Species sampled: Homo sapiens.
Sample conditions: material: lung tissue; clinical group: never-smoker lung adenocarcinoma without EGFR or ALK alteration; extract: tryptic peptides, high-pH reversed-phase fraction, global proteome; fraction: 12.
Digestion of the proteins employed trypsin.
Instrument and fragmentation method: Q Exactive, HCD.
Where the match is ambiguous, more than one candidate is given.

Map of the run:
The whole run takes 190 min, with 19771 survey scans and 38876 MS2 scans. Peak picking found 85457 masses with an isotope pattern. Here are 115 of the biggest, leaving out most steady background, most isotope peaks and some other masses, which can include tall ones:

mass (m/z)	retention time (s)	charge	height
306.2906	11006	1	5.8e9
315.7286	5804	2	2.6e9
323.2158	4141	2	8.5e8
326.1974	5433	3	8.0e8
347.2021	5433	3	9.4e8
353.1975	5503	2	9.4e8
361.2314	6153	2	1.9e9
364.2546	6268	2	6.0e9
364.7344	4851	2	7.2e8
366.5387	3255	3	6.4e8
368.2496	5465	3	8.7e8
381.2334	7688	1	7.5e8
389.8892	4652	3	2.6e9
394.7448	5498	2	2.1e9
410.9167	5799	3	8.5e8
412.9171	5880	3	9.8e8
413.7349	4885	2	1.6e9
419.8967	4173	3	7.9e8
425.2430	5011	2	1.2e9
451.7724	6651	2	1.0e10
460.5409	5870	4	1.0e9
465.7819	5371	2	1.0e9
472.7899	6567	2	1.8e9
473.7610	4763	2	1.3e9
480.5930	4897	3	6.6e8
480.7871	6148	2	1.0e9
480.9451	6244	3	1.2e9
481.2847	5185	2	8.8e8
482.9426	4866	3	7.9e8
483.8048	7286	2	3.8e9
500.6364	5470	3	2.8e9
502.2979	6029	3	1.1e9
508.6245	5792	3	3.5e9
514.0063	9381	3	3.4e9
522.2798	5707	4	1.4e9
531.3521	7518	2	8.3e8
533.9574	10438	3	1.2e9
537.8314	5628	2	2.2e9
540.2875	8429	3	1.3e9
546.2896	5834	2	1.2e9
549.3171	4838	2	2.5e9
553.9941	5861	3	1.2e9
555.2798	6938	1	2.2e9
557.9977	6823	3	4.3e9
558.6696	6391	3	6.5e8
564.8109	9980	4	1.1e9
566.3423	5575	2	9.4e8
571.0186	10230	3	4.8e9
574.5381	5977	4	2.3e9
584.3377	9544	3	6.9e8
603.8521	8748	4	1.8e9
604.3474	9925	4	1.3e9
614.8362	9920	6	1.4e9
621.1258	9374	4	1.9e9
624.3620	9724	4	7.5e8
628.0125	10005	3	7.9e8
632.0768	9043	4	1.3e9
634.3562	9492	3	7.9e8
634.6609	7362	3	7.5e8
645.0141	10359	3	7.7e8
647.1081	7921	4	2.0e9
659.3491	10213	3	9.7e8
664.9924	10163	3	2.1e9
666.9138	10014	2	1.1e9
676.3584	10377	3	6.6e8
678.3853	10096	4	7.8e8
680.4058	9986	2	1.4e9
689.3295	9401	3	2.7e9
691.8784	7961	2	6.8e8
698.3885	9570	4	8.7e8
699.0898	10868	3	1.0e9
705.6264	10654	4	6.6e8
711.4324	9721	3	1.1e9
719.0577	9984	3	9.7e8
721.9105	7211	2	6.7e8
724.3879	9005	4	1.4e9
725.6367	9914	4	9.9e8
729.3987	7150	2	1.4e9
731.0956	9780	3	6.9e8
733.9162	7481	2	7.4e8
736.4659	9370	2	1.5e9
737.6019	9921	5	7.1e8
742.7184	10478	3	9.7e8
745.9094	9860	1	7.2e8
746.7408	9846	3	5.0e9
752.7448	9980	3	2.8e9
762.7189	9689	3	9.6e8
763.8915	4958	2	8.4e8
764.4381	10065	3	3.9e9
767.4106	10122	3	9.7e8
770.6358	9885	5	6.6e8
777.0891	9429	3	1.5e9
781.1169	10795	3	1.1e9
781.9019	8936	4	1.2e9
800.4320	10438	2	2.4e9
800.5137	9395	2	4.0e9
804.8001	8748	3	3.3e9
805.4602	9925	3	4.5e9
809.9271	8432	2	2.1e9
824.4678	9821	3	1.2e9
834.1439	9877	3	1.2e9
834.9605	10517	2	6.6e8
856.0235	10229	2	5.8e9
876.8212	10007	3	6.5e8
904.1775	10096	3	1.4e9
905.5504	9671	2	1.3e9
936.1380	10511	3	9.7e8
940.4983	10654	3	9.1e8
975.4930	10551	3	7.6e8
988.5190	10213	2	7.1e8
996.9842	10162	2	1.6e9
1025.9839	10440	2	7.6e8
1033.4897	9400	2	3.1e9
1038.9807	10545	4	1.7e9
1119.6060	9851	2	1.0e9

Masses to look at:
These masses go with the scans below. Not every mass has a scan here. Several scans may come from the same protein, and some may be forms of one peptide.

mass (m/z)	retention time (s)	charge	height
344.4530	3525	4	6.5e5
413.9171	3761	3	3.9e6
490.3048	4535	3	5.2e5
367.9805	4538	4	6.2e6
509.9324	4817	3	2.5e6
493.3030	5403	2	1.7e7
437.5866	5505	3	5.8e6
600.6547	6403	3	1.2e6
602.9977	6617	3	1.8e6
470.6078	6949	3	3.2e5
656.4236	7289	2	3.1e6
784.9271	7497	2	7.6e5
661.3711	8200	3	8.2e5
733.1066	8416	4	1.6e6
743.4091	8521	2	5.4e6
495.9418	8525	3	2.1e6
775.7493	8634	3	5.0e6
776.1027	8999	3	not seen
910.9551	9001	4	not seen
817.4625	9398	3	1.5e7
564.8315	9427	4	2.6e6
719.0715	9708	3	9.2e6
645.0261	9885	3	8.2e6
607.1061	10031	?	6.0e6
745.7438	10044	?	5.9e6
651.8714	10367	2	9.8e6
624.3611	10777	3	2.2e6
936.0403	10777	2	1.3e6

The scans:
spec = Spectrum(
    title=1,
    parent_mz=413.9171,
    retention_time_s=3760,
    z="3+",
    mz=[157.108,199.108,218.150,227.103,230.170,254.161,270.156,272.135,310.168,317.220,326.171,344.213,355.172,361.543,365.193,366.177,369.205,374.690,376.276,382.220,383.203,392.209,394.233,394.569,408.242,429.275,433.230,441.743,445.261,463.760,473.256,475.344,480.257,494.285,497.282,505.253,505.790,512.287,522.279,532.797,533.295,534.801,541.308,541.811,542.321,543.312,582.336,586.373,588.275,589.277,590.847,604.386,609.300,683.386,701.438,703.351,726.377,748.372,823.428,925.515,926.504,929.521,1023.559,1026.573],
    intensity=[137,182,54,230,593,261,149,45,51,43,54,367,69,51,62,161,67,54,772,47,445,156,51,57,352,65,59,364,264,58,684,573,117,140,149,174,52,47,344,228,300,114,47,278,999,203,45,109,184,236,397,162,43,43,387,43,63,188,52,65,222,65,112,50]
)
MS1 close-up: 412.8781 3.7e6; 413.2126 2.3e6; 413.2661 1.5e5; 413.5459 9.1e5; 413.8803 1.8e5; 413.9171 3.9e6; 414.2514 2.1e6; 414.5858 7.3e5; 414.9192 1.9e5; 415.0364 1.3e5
Call: RPERPEVK(+229.16)
Conf.: confident
Assignments: PE-CO internal (199.108) | PE internal (227.103) | tag ion (230.170) | b2 (254.161) | b4²⁺ (270.156) | b5-NH3²⁺ (310.168) | PEV internal (326.171) | b3-H2O (365.193) | b3-NH3 (366.177) | b6-NH3²⁺ (374.690) | y1 (376.276) | b3 (383.203) | parent-NH3³⁺ (408.242) | y5²⁺ (429.275) | y2 (475.344) | PERP internal (480.257) | b4-NH3 (522.279) | y7²⁺ (542.321) | y3-H2O (586.373) | y3 (604.386) | PERPE internal (609.300) | y4 (701.438) | b6-NH3 (748.372)

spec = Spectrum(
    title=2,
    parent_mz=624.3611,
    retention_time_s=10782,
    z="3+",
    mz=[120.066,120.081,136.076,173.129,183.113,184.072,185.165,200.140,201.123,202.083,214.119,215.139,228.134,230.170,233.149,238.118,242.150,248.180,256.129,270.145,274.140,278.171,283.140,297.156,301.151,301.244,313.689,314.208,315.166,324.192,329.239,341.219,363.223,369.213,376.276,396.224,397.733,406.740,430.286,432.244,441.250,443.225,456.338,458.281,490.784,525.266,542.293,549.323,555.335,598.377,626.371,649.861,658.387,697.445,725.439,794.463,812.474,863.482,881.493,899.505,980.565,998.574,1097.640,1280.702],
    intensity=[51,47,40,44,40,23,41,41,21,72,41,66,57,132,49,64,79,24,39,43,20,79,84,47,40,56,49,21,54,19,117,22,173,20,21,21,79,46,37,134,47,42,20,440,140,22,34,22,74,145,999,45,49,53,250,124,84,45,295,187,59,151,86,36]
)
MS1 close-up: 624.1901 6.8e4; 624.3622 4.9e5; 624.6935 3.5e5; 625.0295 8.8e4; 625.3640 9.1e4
Call: (+229.16)-VEPAVSSVVNSIQVLT
Conf.: confident
Assignments: y1 (120.066) | SI-CO internal (173.129) | SI-H2O internal (183.113) | NS-H2O internal (184.072) | QV-CO internal (200.140) | SI internal (201.123) | NS internal (202.083) | VN internal (214.119) | y2-H2O (215.139) | QV internal (228.134) | tag ion (230.170) | y2 (233.149) | IQ internal (242.150) | VSS-H2O internal (256.129) | VSS internal (274.140) | VNS-H2O internal (283.140) | NSI-H2O internal (297.156) | VNS internal (301.151) | a1 (301.244) | y3-H2O (314.208) | NSI internal (315.166) | b1 (329.239) | IQV internal (341.219) | a2 (430.286) | NSIQ internal (443.225) | b2 (458.281) | b3 (555.335) | a4 (598.377) | b4 (626.371) | a5 (697.445) | b5 (725.439) | b6-H2O (794.463) | b6 (812.474) | b7-H2O (881.493) | b7 (899.505) | b8-H2O (980.565) | b8 (998.574) | b9 (1097.640) | b11-H2O (1280.702)

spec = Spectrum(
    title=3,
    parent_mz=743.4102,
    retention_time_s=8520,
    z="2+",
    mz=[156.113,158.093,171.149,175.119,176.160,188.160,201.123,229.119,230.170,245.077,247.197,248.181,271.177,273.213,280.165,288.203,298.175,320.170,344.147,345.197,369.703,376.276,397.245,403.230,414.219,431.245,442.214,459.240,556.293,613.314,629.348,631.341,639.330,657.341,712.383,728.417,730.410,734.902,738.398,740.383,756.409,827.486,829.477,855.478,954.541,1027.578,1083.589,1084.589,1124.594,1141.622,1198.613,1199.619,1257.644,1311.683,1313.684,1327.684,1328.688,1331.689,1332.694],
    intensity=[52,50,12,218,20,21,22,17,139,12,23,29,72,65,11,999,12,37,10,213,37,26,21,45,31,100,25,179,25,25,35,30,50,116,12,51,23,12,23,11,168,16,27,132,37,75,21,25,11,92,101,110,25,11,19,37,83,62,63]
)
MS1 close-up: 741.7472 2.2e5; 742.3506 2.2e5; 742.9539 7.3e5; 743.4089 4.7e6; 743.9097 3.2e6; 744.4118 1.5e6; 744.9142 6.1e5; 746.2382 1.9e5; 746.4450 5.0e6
Call: (+229.16)-DNPTVVVEDLR
Conf.: confident
Assignments: y1-NH3 (158.093) | y1 (175.119) | TV internal (201.123) | VE internal (229.119) | tag ion (230.170) | ED internal (245.077) | y2-NH3 (271.177) | PTV-H2O internal (280.165) | y2 (288.203) | PTV internal (298.175) | VED internal (344.147) | b1 (345.197) | PTVV internal (397.245) | y3 (403.230) | a2 (431.245) | b2-NH3 (442.214) | b2 (459.240) | b3 (556.293) | a4 (629.348) | y5 (631.341) | b4-H2O (639.330) | b4 (657.341) | a5 (728.417) | y6 (730.410) | parent-NH3²⁺ (734.902) | b5-H2O (738.398) | b5 (756.409) | a6 (827.486) | y7 (829.477) | b6 (855.478) | b7 (954.541) | y9 (1027.578) | b8 (1083.589) | b8 iso1 (1084.589) | y10-NH3 (1124.594) | y10 (1141.622) | b9 (1198.613) | b9 iso1 (1199.619)

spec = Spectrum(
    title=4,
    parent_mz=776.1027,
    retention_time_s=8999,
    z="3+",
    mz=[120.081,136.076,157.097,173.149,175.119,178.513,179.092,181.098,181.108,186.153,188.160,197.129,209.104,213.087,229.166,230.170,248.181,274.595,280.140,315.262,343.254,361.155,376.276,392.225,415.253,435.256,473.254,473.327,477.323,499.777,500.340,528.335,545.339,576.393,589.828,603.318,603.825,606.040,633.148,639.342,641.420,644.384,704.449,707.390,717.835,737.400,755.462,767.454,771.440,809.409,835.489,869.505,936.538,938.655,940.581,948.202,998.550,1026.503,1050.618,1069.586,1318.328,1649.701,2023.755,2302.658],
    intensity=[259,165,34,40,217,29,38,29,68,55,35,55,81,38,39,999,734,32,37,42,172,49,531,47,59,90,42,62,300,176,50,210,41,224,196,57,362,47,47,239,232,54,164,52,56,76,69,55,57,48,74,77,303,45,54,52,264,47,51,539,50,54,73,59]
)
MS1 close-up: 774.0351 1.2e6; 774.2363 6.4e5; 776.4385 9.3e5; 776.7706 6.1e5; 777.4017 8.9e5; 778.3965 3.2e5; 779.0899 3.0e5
Call: (+229.16)-ANLLNNEAHAITMQVTK(+229.16)
Conf.: confident
Assignments: AH-CO internal (181.108) | AH internal (209.104) | tag ion (230.170) | AHA internal (280.140) | TMQ internal (361.155) | y1 (376.276) | b2 (415.253) | y2 (477.323) | a3 (500.340) | b3 (528.335) | y3 (576.393) | b9²⁺ (603.825) | b10²⁺ (639.342) | b4 (641.420) | y4 (704.449) | b12-H2O²⁺ (737.400) | b5 (755.462) | y5 (835.489) | b6 (869.505) | y6 (936.538) | b7 (998.550) | b8 (1069.586)

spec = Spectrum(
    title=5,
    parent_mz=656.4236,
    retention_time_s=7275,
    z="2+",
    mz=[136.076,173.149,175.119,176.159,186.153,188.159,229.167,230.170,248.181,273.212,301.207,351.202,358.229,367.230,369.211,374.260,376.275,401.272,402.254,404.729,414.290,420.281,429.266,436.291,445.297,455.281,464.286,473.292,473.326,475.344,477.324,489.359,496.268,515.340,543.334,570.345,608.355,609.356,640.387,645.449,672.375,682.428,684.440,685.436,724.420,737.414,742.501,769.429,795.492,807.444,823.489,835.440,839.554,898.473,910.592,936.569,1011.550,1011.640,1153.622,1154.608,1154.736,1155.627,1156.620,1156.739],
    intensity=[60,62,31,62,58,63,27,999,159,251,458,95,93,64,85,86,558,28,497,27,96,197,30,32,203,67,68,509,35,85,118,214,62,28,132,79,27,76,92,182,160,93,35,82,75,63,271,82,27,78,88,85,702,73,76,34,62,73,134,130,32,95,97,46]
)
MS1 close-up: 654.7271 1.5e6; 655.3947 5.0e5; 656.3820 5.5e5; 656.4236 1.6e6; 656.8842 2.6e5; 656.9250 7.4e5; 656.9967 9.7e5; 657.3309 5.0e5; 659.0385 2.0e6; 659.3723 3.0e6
Call: (+229.16)-ATAPPGVLK(+229.16)
Conf.: confident
Assignments: tag ion (230.170) | a1 (273.212) | b1 (301.207) | PPGV internal (351.202) | a2 (374.260) | y1 (376.275) | b2 (402.254) | y6²⁺ (420.281) | a3 (445.297) | b3-H2O (455.281) | PPGVL internal (464.286) | b3 (473.292) | y2 (489.359) | b4 (570.345) | y4 (645.449) | b6 (724.420) | y5 (742.501) | a7 (795.492) | b7 (823.489) | y6 (839.554) | y7 (910.592) | b8 (936.569) | y8 (1011.640)

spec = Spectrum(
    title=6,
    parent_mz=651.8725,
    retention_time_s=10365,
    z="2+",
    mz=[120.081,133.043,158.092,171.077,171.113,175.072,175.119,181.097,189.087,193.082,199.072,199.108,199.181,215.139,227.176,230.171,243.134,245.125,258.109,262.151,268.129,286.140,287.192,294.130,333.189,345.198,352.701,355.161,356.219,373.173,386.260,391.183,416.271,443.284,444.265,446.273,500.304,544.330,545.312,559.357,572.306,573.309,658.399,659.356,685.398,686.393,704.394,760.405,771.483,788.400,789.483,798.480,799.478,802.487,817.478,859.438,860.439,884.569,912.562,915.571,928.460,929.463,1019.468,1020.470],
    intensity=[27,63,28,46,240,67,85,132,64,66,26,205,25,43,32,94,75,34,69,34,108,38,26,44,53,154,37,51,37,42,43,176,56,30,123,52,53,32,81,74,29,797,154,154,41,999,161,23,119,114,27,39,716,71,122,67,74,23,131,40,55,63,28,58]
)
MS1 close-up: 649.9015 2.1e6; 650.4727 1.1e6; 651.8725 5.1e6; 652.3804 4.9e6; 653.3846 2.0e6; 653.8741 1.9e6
Call: (+229.16)-DVELLLPTSS
Conf.: confident
Assignments: TS-H2O internal (171.077) | PT-CO internal (171.113) | y2-H2O (175.072) | PT-H2O internal (181.097) | TS internal (189.087) | y2 (193.082) | PT internal (199.108) | LL-CO internal (199.181) | EL-CO internal (215.139) | LL internal (227.176) | tag ion (230.171) | EL internal (243.134) | PTS-H2O internal (268.129) | PTS internal (286.140) | y3 (294.130) | b1 (345.198) | ELL internal (356.219) | y4-H2O (373.173) | y4 (391.183) | a2 (416.271) | b2 (444.265) | a3 (545.312) | b3 (573.309) | a4 (658.399) | b4 (686.393) | a5 (771.483) | b5 (799.478) | a6 (884.569) | b6 (912.562)

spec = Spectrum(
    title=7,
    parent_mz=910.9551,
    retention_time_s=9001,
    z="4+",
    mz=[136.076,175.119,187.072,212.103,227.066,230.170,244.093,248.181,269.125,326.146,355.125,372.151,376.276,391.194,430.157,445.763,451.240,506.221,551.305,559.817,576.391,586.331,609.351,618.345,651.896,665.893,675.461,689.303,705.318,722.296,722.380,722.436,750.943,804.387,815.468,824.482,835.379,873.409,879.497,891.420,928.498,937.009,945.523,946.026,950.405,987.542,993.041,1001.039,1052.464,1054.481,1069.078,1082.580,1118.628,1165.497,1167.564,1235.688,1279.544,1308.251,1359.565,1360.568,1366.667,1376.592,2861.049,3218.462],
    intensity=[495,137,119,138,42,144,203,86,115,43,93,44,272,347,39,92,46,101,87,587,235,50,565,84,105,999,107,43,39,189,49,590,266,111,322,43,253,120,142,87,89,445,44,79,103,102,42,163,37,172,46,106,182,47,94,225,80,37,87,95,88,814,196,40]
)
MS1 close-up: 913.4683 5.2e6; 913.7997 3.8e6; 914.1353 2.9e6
Call: (+229.16)-NGRHPVIDVLLGEQDQYVPNNTDLSEDSER at M+2
Conf.: confident
Assignments: imm Y (136.076) | y1 (175.119) | GE internal (187.072) | PN internal (212.103) | tag ion (230.170) | QD internal (244.093) | PNN internal (326.146) | QDQ internal (372.151) | y3 (391.194) | GEQD internal (430.157) | b6²⁺ (445.763) | y4 (506.221) | b8-NH3²⁺ (551.305) | b8²⁺ (559.817) | b9²⁺ (609.351) | b10²⁺ (665.893) | y6 (722.296) | b11²⁺ (722.436) | b12²⁺ (750.943) | b13²⁺ (815.468) | y7 (835.379) | b14²⁺ (879.497) | b15-NH3²⁺ (928.498) | b15²⁺ (937.009) | y8 (950.405) | b16²⁺ (1001.039) | b17²⁺ (1082.580) | b8 (1118.628) | y10 (1165.497) | y11 (1279.544) | y12-NH3 (1359.565) | y12-NH3 iso1 (1360.568) | y12 (1376.592)

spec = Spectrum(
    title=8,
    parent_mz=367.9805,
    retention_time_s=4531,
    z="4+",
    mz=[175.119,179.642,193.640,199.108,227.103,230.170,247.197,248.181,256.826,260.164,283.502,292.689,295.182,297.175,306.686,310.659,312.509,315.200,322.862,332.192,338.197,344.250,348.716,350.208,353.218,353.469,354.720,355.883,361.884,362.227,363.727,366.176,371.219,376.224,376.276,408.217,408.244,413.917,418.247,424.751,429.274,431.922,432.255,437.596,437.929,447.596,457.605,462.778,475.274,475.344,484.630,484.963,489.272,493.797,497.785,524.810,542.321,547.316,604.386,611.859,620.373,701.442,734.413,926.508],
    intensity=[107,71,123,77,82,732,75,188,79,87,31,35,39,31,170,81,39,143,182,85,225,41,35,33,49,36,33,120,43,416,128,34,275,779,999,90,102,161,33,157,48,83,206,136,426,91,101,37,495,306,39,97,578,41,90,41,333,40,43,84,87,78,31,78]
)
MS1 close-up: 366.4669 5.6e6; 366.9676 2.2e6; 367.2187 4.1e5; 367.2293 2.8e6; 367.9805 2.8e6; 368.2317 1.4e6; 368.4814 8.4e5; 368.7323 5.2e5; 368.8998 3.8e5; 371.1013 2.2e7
Relative to scan 1, this peptide measures about 229.16 Da heavier. Shared peaks include scan 1's y1, y2, y3, y4, y5²⁺ and y7²⁺.
Call: (+229.16)-RPERPEVK(+229.16)
Conf.: confident
Assignments: b1²⁺ (193.640) | PE-CO internal (199.108) | PE internal (227.103) | tag ion (230.170) | b4³⁺ (256.826) | b3²⁺ (306.686) | b6³⁺ (332.192) | y7³⁺ (361.884) | parent-NH3⁴⁺ (363.727) | b4-NH3²⁺ (376.224) | y1 (376.276) | b5-NH3²⁺ (424.751) | y5²⁺ (429.274) | y2 (475.344) | b6-NH3²⁺ (489.272) | y6²⁺ (493.797) | b6²⁺ (497.785) | y7²⁺ (542.321) | b7²⁺ (547.316) | y3 (604.386) | y4 (701.442)

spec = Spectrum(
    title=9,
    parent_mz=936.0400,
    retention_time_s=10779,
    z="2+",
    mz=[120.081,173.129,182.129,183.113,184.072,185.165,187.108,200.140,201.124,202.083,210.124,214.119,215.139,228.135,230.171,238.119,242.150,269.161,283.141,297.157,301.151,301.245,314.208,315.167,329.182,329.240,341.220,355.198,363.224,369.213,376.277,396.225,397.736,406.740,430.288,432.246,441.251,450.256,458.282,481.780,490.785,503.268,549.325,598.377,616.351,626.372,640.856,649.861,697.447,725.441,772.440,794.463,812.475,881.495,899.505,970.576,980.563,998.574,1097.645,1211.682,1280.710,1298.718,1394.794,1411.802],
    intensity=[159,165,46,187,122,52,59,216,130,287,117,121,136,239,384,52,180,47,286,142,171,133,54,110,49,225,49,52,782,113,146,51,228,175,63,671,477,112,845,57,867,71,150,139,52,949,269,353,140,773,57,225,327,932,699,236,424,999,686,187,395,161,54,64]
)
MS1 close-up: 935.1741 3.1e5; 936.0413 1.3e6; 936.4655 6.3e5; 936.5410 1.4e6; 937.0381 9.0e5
The same neutral mass as scan 2, in a different charge state and at about the same time. Recurring here: that scan's b1, b2, b4, b5, b6, b7, b8 and b9.
Call: (+229.16)-VEPAVSSVVNSIQVLT
Conf.: confident
Assignments: SI-CO internal (173.129) | SI-H2O internal (183.113) | NS-H2O internal (184.072) | VS internal (187.108) | QV-CO internal (200.140) | SI internal (201.124) | NS internal (202.083) | VN internal (214.119) | y2-H2O (215.139) | QV internal (228.135) | tag ion (230.171) | IQ internal (242.150) | VNS-H2O internal (283.141) | NSI-H2O internal (297.157) | VNS internal (301.151) | a1 (301.245) | y3-H2O (314.208) | NSI internal (315.167) | SIQ internal (329.182) | b1 (329.240) | IQV internal (341.220) | PAVS internal (355.198) | a2 (430.288) | b2 (458.282) | a4 (598.377) | b4 (626.372) | a5 (697.447) | b5 (725.441) | b6-H2O (794.463) | b6 (812.475) | b7-H2O (881.495) | b7 (899.505) | a8 (970.576) | b8-H2O (980.563) | b8 (998.574) | b9 (1097.645) | b10 (1211.682) | b11-H2O (1280.710) | b11 (1298.718) | b12 (1411.802)

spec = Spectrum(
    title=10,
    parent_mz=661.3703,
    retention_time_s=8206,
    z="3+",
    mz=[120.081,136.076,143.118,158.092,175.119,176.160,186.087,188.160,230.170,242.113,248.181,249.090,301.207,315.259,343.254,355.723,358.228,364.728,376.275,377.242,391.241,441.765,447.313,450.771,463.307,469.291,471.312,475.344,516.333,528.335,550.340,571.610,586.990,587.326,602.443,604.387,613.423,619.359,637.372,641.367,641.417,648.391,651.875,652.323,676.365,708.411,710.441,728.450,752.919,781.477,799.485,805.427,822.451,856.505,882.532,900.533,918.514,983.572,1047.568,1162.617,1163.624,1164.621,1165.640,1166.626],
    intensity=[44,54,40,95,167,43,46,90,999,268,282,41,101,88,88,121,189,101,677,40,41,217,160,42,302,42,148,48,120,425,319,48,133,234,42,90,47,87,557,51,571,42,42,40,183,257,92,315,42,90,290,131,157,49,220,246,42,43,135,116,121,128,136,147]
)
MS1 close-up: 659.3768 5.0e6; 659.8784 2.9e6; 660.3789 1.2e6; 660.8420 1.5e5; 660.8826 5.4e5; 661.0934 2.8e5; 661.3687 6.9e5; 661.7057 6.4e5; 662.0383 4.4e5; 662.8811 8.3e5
Call: (+229.16)-QLGISATM(+15.99)LNASSSK(+229.16)
Conf.: confident
Assignments: NA-CO internal (158.092) | NA internal (186.087) | tag ion (230.170) | TM(+15.99) internal (249.090) | b1 (358.228) | y1 (376.275) | y2 (463.307) | b2 (471.312) | b3 (528.335) | y3 (550.340) | a4 (613.423) | y4-H2O (619.359) | y4 (637.372) | b4 (641.417) | y5 (708.411) | b5-H2O (710.441) | b5 (728.450) | b6-H2O (781.477) | b6 (799.485) | y6-NH3 (805.427) | y6 (822.451) | b7-H2O (882.532) | b7 (900.533) | y7-NH3 (918.514) | b8-CH4SO (983.572) | b8 (1047.568)

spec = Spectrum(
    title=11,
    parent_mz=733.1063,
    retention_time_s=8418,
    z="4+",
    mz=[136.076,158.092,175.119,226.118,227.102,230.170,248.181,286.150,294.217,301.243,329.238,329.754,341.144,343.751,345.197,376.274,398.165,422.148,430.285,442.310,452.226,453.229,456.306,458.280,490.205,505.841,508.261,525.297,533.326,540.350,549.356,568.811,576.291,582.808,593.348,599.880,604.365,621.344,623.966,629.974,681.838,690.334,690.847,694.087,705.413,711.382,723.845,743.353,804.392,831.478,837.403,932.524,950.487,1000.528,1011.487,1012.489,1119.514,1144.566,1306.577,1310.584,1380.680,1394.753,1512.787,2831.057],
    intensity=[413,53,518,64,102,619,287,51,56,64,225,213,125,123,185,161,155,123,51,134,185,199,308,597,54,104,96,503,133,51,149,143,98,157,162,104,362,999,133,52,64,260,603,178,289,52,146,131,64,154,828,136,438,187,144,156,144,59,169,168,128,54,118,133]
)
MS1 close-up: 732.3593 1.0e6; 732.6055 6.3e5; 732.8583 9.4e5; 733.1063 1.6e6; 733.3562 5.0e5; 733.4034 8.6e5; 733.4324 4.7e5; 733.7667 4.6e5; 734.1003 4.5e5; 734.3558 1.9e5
Call: (+229.16)-VEYPIM(+15.99)YSTDPEN(+0.98)GHIFNC(+57.02)IQR
Conf.: possible
Not ruled out: (+229.16)-VEYPIM(+15.99)YSTDPENGHIFNC(+57.02)IQR at M+1, unlikely
Assignments for the first candidate: imm Y (136.076) | y1-NH3 (158.092) | y1 (175.119) | tag ion (230.170) | y2-NH3 (286.150) | a1 (301.243) | b1 (329.238) | FNC(+57.02) internal (422.148) | a2 (430.285) | b2 (458.280) | y4 (576.291) | a3 (593.348) | b3 (621.344) | y5 (690.334) | y12²⁺ (743.353) | b5 (831.478) | y6 (837.403) | y7 (950.487) | y9 (1144.566) | b10-CH4SO (1380.680)

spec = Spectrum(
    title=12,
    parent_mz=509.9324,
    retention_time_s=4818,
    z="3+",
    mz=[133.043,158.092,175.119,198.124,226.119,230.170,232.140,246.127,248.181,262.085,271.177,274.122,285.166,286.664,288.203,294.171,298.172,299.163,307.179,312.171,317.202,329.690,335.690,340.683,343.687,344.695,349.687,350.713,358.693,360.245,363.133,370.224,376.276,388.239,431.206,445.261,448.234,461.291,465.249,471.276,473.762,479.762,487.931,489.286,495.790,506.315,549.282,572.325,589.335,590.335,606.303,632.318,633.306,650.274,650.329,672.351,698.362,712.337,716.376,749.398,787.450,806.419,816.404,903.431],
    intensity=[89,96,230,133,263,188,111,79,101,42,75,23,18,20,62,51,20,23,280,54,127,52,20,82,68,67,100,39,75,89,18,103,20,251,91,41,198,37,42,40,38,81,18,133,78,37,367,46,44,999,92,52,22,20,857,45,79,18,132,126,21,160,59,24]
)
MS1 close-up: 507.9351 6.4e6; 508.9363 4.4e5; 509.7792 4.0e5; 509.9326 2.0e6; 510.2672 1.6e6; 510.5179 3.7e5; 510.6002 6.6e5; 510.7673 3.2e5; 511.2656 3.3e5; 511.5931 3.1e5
Call: no peptide assigned

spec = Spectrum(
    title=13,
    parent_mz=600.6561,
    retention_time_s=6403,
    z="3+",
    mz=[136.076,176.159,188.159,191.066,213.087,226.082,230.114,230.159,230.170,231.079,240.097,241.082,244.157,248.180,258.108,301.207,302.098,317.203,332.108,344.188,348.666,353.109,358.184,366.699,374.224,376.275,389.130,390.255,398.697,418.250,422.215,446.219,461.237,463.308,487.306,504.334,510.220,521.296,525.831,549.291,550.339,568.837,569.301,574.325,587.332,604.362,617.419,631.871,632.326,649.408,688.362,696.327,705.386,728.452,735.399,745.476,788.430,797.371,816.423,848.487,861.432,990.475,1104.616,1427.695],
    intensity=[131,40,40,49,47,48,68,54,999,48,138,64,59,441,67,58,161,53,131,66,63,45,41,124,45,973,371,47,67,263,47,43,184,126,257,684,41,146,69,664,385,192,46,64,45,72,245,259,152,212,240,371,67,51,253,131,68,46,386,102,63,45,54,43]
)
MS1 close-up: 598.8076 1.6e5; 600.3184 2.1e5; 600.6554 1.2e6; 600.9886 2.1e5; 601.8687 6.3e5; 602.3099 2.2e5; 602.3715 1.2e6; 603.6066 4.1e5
Call: (+229.16)-STMM(+15.99)TQEQIQK(+229.16) at M+1
Conf.: confident
Assignments: tag ion (230.170) | y2-NH3²⁺ (244.157) | b1 (317.203) | y1 (376.275) | a2 (390.255) | b2 (418.250) | y9³⁺ (461.237) | y2-NH3 (487.306) | y2 (504.334) | a3 (521.296) | b3 (549.291) | y3 (617.419) | b4-CH4SO (632.326) | b4 (696.327) | y4-NH3 (728.452) | y4 (745.476) | b5 (797.371) | b6-CH4SO (861.432) | b7-CH4SO (990.475)

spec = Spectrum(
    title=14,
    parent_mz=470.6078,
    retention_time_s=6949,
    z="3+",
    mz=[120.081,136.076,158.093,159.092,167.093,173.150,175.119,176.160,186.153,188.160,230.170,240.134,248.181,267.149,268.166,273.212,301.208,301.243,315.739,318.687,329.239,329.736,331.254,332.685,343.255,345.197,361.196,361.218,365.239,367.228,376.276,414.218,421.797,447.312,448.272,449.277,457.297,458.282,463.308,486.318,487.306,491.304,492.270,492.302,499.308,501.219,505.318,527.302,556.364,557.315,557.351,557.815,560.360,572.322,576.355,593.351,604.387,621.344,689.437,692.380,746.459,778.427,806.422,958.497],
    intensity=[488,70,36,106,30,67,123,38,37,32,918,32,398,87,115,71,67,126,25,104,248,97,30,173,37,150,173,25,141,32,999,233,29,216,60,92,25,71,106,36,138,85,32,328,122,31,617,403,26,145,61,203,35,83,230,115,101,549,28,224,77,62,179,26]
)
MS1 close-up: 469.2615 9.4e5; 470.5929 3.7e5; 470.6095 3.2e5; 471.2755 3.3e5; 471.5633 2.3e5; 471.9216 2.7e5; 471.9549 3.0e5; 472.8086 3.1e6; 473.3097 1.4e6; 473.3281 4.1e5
Call: (+229.16)-VYEANVEK(+229.16)
Conf.: confident
Assignments: imm Y (136.076) | tag ion (230.170) | a1 (301.243) | b1 (329.239) | y7³⁺ (361.196) | y1 (376.276) | y2-H2O (487.306) | b2 (492.302) | y2 (505.318) | a3 (593.351) | y3 (604.387) | b3 (621.344) | b4 (692.380) | a5 (778.427) | b5 (806.422)

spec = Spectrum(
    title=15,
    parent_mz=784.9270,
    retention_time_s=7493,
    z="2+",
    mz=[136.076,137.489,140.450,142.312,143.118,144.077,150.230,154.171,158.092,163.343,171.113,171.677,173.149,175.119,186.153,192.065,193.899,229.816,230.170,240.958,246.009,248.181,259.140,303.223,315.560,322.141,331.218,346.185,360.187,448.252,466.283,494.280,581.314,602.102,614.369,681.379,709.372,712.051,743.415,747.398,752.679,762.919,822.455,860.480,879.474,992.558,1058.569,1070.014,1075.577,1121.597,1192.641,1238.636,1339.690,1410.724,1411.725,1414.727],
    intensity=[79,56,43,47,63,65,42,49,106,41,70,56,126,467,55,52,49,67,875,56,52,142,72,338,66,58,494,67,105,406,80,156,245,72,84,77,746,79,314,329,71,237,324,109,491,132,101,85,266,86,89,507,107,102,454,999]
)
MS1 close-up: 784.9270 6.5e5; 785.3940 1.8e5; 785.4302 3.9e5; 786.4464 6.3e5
Call: (+229.16)-TYSQIGIEATTR
Conf.: confident
Assignments: imm Y (136.076) | IG-CO internal (143.118) | y1-NH3 (158.092) | IG internal (171.113) | y1 (175.119) | tag ion (230.170) | y2-NH3 (259.140) | a1 (303.223) | b1 (331.218) | y3-NH3 (360.187) | y4 (448.252) | a2 (466.283) | b2 (494.280) | b3 (581.314) | a4 (681.379) | b4 (709.372) | y7 (747.398) | b5 (822.455) | y8 (860.480) | b6 (879.474) | b7 (992.558) | y10 (1075.577) | b8 (1121.597) | b9 (1192.641) | y11 (1238.636)

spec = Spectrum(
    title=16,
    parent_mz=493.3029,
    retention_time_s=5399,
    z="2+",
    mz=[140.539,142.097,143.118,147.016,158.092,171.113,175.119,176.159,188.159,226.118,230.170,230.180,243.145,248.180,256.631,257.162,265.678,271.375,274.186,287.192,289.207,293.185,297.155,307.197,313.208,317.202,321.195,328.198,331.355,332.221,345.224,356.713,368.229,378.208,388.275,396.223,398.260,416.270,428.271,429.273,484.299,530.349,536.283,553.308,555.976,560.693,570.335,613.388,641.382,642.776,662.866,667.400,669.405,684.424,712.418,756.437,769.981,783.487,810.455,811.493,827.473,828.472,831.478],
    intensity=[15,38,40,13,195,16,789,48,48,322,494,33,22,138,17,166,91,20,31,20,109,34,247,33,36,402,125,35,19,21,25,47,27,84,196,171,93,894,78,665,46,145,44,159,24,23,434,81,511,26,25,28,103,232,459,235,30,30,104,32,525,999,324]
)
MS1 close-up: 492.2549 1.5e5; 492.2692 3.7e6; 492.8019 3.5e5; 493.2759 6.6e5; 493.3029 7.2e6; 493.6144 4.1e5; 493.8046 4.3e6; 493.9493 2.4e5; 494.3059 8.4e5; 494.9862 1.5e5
Call: (+229.16)-SVPQAVR
Conf.: probable
Assignments: AV-CO internal (143.118) | y1-NH3 (158.092) | AV internal (171.113) | y1 (175.119) | PQ internal (226.118) | tag ion (230.170) | y2-NH3 (257.162) | y2 (274.186) | a1 (289.207) | PQA internal (297.155) | b1 (317.202) | y3-NH3 (328.198) | y3 (345.224) | a2 (388.275) | VPQA internal (396.223) | b2-H2O (398.260) | b2 (416.270) | parent-H2O²⁺ (484.299) | y5-NH3 (553.308) | y5 (570.335) | a4 (613.388) | b4 (641.382) | y6 (669.405) | a5 (684.424) | b5 (712.418) | a6 (783.487) | b6 (811.493)

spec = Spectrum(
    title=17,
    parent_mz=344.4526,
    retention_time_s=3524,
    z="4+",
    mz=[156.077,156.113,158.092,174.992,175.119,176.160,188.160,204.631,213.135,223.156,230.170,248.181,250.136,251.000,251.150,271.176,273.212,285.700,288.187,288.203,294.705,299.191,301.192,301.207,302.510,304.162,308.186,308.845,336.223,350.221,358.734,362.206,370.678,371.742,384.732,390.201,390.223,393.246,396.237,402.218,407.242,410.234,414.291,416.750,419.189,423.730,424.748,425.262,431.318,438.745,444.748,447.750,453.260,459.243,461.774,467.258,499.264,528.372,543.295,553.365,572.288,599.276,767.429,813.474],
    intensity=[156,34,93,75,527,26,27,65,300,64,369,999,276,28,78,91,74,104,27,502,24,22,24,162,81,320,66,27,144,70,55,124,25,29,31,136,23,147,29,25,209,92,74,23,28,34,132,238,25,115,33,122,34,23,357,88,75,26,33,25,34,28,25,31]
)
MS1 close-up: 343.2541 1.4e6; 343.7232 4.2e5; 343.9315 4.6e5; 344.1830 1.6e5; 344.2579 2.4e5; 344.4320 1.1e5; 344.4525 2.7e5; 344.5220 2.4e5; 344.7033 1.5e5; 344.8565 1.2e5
Call: (+229.16)-ALRENHHLR
Conf.: confident
Assignments: y1-NH3 (158.092) | y1 (175.119) | y3²⁺ (213.135) | tag ion (230.170) | y2-NH3 (271.176) | a1 (273.212) | b3²⁺ (285.700) | y2 (288.203) | b1 (301.207) | b4²⁺ (350.221) | b5²⁺ (407.242) | b2 (414.291) | y3 (425.262) | b6-NH3²⁺ (467.258) | b3-NH3 (553.365) | b5 (813.474)

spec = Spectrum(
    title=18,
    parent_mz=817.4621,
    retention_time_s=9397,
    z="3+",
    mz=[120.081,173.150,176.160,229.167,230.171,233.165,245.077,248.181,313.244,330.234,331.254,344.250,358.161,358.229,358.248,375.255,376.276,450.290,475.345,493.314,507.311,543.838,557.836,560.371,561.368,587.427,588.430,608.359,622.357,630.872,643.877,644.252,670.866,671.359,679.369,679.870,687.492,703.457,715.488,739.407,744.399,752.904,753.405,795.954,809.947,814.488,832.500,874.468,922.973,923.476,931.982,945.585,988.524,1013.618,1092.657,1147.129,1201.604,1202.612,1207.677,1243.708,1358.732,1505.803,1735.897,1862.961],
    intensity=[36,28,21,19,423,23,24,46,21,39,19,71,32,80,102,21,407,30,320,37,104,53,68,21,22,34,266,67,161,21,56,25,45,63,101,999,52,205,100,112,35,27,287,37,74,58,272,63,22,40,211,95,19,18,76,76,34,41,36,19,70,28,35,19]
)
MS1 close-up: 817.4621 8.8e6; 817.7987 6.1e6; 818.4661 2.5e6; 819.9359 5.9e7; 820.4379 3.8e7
Call: (+229.16)-QK(+229.16)PSNTEDFIEDIVK(+229.16)
Conf.: confident
Assignments: imm F (120.081) | tag ion (230.171) | ED internal (245.077) | a1 (330.234) | IED internal (358.161) | b1 (358.229) | b2²⁺ (358.248) | y1 (376.276) | b4²⁺ (450.290) | y2 (475.345) | b5²⁺ (507.311) | b6²⁺ (557.836) | y3 (588.430) | b7²⁺ (622.357) | PSNTED internal (644.252) | b8-H2O²⁺ (670.866) | b8-NH3²⁺ (671.359) | b8²⁺ (679.870) | a2 (687.492) | y4 (703.457) | b2 (715.488) | b9-H2O²⁺ (744.399) | b9²⁺ (753.405) | b10²⁺ (809.947) | y5-H2O (814.488) | y5 (832.500) | b11²⁺ (874.468) | b12-H2O²⁺ (922.973) | b12-NH3²⁺ (923.476) | b12²⁺ (931.982) | y6 (945.585) | b13²⁺ (988.524) | b5 (1013.618) | y7 (1092.657) | y8 (1207.677) | b7 (1243.708) | b8 (1358.732) | b9 (1505.803) | y13 (1735.897) | b12 (1862.961)

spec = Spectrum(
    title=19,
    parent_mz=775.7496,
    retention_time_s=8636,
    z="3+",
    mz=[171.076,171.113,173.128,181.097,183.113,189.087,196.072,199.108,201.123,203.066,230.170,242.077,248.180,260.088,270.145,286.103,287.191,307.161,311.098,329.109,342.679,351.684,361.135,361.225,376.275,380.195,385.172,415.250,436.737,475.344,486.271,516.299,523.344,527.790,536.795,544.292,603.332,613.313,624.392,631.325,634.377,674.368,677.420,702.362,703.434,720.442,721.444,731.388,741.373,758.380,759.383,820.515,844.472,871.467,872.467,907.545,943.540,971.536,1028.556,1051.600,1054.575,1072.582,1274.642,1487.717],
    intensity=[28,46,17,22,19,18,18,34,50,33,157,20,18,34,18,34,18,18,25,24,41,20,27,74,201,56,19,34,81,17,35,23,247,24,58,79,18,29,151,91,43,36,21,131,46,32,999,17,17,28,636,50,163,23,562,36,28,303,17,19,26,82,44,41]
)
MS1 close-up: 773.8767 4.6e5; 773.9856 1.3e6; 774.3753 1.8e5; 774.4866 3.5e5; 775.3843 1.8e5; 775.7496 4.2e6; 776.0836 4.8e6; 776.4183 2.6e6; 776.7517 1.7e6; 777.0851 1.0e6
Call: (+229.16)-GQESAGIVTSDGSSVPTFK(+229.16)
Conf.: confident
Assignments: TS-H2O internal (171.076) | GI internal (171.113) | VT-CO internal (173.128) | PT-H2O internal (181.097) | VT-H2O internal (183.113) | TS internal (189.087) | PT internal (199.108) | VT internal (201.123) | SD internal (203.066) | tag ion (230.170) | SDG-H2O internal (242.077) | SDG internal (260.088) | b1 (287.191) | TSDG internal (361.135) | y4²⁺ (361.225) | y1 (376.275) | b2 (415.250) | a3 (516.299) | y2 (523.344) | b3 (544.292) | a4 (603.332) | b4-H2O (613.313) | y3 (624.392) | b4 (631.325) | a5 (674.368) | b5 (702.362) | y4-H2O (703.434) | y4 (721.444) | a6 (731.388) | b6-H2O (741.373) | b6 (759.383) | y5 (820.515) | a7 (844.472) | b7 (872.467) | y6 (907.545) | a8 (943.540) | b8 (971.536) | y8 (1051.600) | b9-H2O (1054.575) | b9 (1072.582) | b11 (1274.642) | b14-H2O (1487.717)

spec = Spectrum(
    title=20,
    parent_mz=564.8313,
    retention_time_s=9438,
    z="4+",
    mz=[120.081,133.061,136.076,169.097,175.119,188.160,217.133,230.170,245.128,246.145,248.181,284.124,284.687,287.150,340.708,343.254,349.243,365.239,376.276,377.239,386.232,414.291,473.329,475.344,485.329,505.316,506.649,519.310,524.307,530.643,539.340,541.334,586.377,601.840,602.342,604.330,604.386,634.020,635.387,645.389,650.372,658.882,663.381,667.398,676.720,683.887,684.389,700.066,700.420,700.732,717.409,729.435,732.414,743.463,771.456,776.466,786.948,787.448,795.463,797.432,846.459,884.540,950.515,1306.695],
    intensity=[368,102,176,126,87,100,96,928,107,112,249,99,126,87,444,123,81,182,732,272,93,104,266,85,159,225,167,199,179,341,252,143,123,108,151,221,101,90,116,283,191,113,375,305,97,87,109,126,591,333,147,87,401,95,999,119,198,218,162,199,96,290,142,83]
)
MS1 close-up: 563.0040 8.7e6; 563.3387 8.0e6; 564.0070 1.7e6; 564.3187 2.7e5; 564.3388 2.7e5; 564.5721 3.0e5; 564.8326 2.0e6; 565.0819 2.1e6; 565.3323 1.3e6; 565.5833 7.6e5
Call: (+229.16)-FFRIPFIRPADQYK(+229.16)
Conf.: confident
Assignments: imm F (120.081) | imm Y (136.076) | PA internal (169.097) | PF-CO internal (217.133) | tag ion (230.170) | PF internal (245.128) | PAD internal (284.124) | b3²⁺ (340.708) | a1 (349.243) | y1 (376.276) | b1 (377.239) | b6²⁺ (519.310) | b2 (524.307) | b11³⁺ (530.643) | y2 (539.340) | y8-NH3²⁺ (601.840) | y8-NH3²⁺ iso1 (602.342) | b8-NH3²⁺ (645.389) | y3-NH3 (650.372) | b3-NH3 (663.381) | y3 (667.398) | y9²⁺ (683.887) | y9²⁺ iso1 (684.389) | b10-NH3²⁺ (729.435) | y10²⁺ (732.414) | b4-NH3 (776.466) | b11-NH3²⁺ (786.948) | b11-NH3²⁺ iso1 (787.448) | b11²⁺ (795.463) | y6 (950.515)

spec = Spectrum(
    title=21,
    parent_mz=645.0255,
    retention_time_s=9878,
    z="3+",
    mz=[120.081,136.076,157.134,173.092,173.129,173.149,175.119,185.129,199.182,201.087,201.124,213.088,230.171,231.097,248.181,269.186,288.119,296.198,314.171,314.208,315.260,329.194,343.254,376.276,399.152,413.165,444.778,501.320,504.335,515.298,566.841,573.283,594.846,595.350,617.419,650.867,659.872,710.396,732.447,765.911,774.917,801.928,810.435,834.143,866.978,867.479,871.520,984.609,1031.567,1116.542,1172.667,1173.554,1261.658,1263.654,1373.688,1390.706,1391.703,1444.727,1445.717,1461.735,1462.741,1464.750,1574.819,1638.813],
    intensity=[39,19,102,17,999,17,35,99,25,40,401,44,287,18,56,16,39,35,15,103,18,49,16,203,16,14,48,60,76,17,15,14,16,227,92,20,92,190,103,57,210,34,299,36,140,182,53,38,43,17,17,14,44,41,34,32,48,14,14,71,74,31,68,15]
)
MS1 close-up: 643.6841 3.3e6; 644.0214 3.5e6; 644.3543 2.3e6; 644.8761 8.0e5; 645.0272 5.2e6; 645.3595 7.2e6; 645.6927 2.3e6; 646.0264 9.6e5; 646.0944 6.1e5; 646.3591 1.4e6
Call: SILAETEGMLRDLQK(+229.16)
Conf.: confident
Assignments: LA-CO internal (157.134) | AE-CO internal (173.092) | a2 (173.129) | LA internal (185.129) | AE internal (201.087) | b2 (201.124) | ET-H2O internal (213.088) | tag ion (230.171) | ET internal (231.097) | TEG internal (288.119) | b3-H2O (296.198) | LAE internal (314.171) | b3 (314.208) | y1 (376.276) | y5²⁺ (444.778) | y6²⁺ (501.320) | y2 (504.335) | y7²⁺ (566.841) | y8²⁺ (595.350) | y3 (617.419) | y9-H2O²⁺ (650.867) | y9²⁺ (659.872) | y10²⁺ (710.396) | y4 (732.447) | y11-H2O²⁺ (765.911) | y11²⁺ (774.917) | y12-NH3²⁺ (801.928) | y12²⁺ (810.435) | y13²⁺ (866.978) | y13²⁺ iso1 (867.479) | y5-NH3 (871.520) | y6-NH3 (984.609) | y8-NH3 (1172.667)

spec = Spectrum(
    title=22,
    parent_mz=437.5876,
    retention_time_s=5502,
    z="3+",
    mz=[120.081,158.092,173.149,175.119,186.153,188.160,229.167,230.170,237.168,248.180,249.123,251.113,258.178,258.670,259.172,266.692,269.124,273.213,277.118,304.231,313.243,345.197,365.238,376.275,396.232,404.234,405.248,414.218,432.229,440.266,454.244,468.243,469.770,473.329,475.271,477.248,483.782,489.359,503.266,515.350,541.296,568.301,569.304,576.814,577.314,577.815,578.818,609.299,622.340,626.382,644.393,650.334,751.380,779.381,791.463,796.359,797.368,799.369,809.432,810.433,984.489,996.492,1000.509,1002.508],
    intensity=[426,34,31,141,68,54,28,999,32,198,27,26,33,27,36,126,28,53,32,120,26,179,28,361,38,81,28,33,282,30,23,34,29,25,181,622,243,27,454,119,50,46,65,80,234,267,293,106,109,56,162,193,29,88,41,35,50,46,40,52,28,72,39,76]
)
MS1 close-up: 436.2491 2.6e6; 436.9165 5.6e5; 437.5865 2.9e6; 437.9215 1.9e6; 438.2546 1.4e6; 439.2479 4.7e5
Call: (+229.16)-DSAFERK(+229.16)
Conf.: confident
Assignments: imm F (120.081) | tag ion (230.170) | FE-CO internal (249.123) | y2-NH3²⁺ (258.178) | y2²⁺ (266.692) | FE internal (277.118) | b1 (345.197) | y1 (376.275) | y4-NH3²⁺ (396.232) | a2 (404.234) | b2-H2O (414.218) | b2 (432.229) | y5²⁺ (440.266) | b6²⁺ (468.243) | a3 (475.271) | y6²⁺ (483.782) | b3 (503.266) | y2-NH3 (515.350) | a4 (622.340) | y3-NH3 (644.393) | b4 (650.334) | a5 (751.380) | b5 (779.381) | y4-NH3 (791.463)

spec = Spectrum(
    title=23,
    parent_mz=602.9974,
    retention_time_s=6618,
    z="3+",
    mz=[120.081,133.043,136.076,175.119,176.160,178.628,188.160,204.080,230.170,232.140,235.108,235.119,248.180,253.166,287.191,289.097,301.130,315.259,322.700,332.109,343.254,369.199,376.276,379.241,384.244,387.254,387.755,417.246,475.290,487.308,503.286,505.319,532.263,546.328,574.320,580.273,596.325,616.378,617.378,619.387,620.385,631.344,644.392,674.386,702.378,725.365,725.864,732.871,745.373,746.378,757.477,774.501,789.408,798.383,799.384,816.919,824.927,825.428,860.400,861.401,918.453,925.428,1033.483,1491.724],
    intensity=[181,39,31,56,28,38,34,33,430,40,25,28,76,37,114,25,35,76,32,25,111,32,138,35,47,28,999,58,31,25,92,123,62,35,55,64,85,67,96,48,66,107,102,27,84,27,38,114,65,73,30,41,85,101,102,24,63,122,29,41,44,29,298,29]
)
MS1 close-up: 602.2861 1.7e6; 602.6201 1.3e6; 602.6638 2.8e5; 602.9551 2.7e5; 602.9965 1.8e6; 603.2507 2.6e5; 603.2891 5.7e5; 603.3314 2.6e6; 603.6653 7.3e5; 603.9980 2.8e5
Call: (+229.16)-LC(+57.02)AGASEDIREK(+229.16)
Conf.: confident
Assignments: imm C(cam) (133.043) | tag ion (230.170) | y2²⁺ (253.166) | C(+57.02)AG internal (289.097) | a1 (315.259) | y3-NH3²⁺ (322.700) | SED internal (332.109) | b1 (343.254) | y1 (376.276) | y4-NH3²⁺ (379.241) | y4²⁺ (387.755) | a2 (475.290) | y2-H2O (487.308) | b2 (503.286) | y2 (505.319) | a3 (546.328) | b3 (574.320) | b4 (631.344) | y3-NH3 (644.392) | a5 (674.386) | b5 (702.378) | y11²⁺ (732.871) | y4-NH3 (757.477) | y4 (774.501) | b6 (789.408) | b7 (918.453) | b8 (1033.483)

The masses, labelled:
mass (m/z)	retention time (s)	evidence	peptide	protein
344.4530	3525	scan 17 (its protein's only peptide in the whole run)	(+229.16)-ALRENHHLR	PRIM2 (rests on one peptide)
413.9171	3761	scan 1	RPERPEVK(+229.16)	PLEKHA6
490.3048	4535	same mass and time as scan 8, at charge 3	(+229.16)-RPERPEVK(+229.16)	PLEKHA6
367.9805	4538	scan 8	(+229.16)-RPERPEVK(+229.16)	PLEKHA6
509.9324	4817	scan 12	unknown	-
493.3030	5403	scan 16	(+229.16)-SVPQAVR	PLEKHA6
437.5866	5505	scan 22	(+229.16)-DSAFERK(+229.16)	RECQL
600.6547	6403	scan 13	(+229.16)-STMM(+15.99)TQEQIQK(+229.16) at M+1	MYO6
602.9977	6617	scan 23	(+229.16)-LC(+57.02)AGASEDIREK(+229.16)	MYO6
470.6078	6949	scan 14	(+229.16)-VYEANVEK(+229.16)	ACAP2
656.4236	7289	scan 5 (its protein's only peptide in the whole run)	(+229.16)-ATAPPGVLK(+229.16)	RASIP1 (rests on one peptide)
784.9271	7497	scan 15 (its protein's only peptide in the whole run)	(+229.16)-TYSQIGIEATTR	AFMID (rests on one peptide)
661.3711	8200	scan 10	(+229.16)-QLGISATM(+15.99)LNASSSK(+229.16)	RECQL
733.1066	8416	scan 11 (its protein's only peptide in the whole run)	(+229.16)-VEYPIM(+15.99)YSTDPEN(+0.98)GHIFNC(+57.02)IQR (uncertain)	MGST3 (rests on one peptide)
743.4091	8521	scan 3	(+229.16)-DNPTVVVEDLR	ACAP2
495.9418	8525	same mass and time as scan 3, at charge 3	(+229.16)-DNPTVVVEDLR	ACAP2
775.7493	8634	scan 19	(+229.16)-GQESAGIVTSDGSSVPTFK(+229.16)	PPAT
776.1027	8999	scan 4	(+229.16)-ANLLNNEAHAITMQVTK(+229.16)	RECQL
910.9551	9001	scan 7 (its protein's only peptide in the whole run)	(+229.16)-NGRHPVIDVLLGEQDQYVPNNTDLSEDSER at M+2	MSH3 (rests on one peptide)
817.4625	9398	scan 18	(+229.16)-QK(+229.16)PSNTEDFIEDIVK(+229.16)	RECQL
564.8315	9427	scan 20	(+229.16)-FFRIPFIRPADQYK(+229.16)	MYO6
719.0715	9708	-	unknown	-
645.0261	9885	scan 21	SILAETEGMLRDLQK(+229.16)	RRBP1
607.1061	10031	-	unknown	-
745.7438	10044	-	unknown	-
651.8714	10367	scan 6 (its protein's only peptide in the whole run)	(+229.16)-DVELLLPTSS	CTTNBP2NL (rests on one peptide)
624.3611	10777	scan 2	(+229.16)-VEPAVSSVVNSIQVLT	RRBP1
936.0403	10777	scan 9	(+229.16)-VEPAVSSVVNSIQVLT	RRBP1

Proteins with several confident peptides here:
- Scans 1, 8 and 16: 2 peptides of Pleckstrin homology domain-containing family A member 6 (PLEKHA6, Q9Y2H5). These scans cover residues 167-173 and 222-229 of its 1048 residues.
- Scans 2, 9 and 21: 2 peptides of Ribosome-binding protein 1 (RRBP1, Q9P2E9). These scans cover residues 149-164 and 1133-1147 of its 1410 residues.
- Scans 3 and 14: 2 peptides of Arf-GAP with coiled-coil, ANK repeat and PH domain-containing protein 2 (ACAP2, Q15057). These scans cover residues 304-314 and 478-485 of its 778 residues.
- Scans 4, 10, 18 and 22: 4 peptides of ATP-dependent DNA helicase Q1 (RECQL, P46063). These scans cover residues 153-167, 292-306, 481-487 and 576-592 of its 649 residues.
- Scans 13, 20 and 23: 3 peptides of Unconventional myosin-VI (MYO6, Q9UM54). These scans cover residues 251-262, 887-897 and 1179-1192 of its 1294 residues.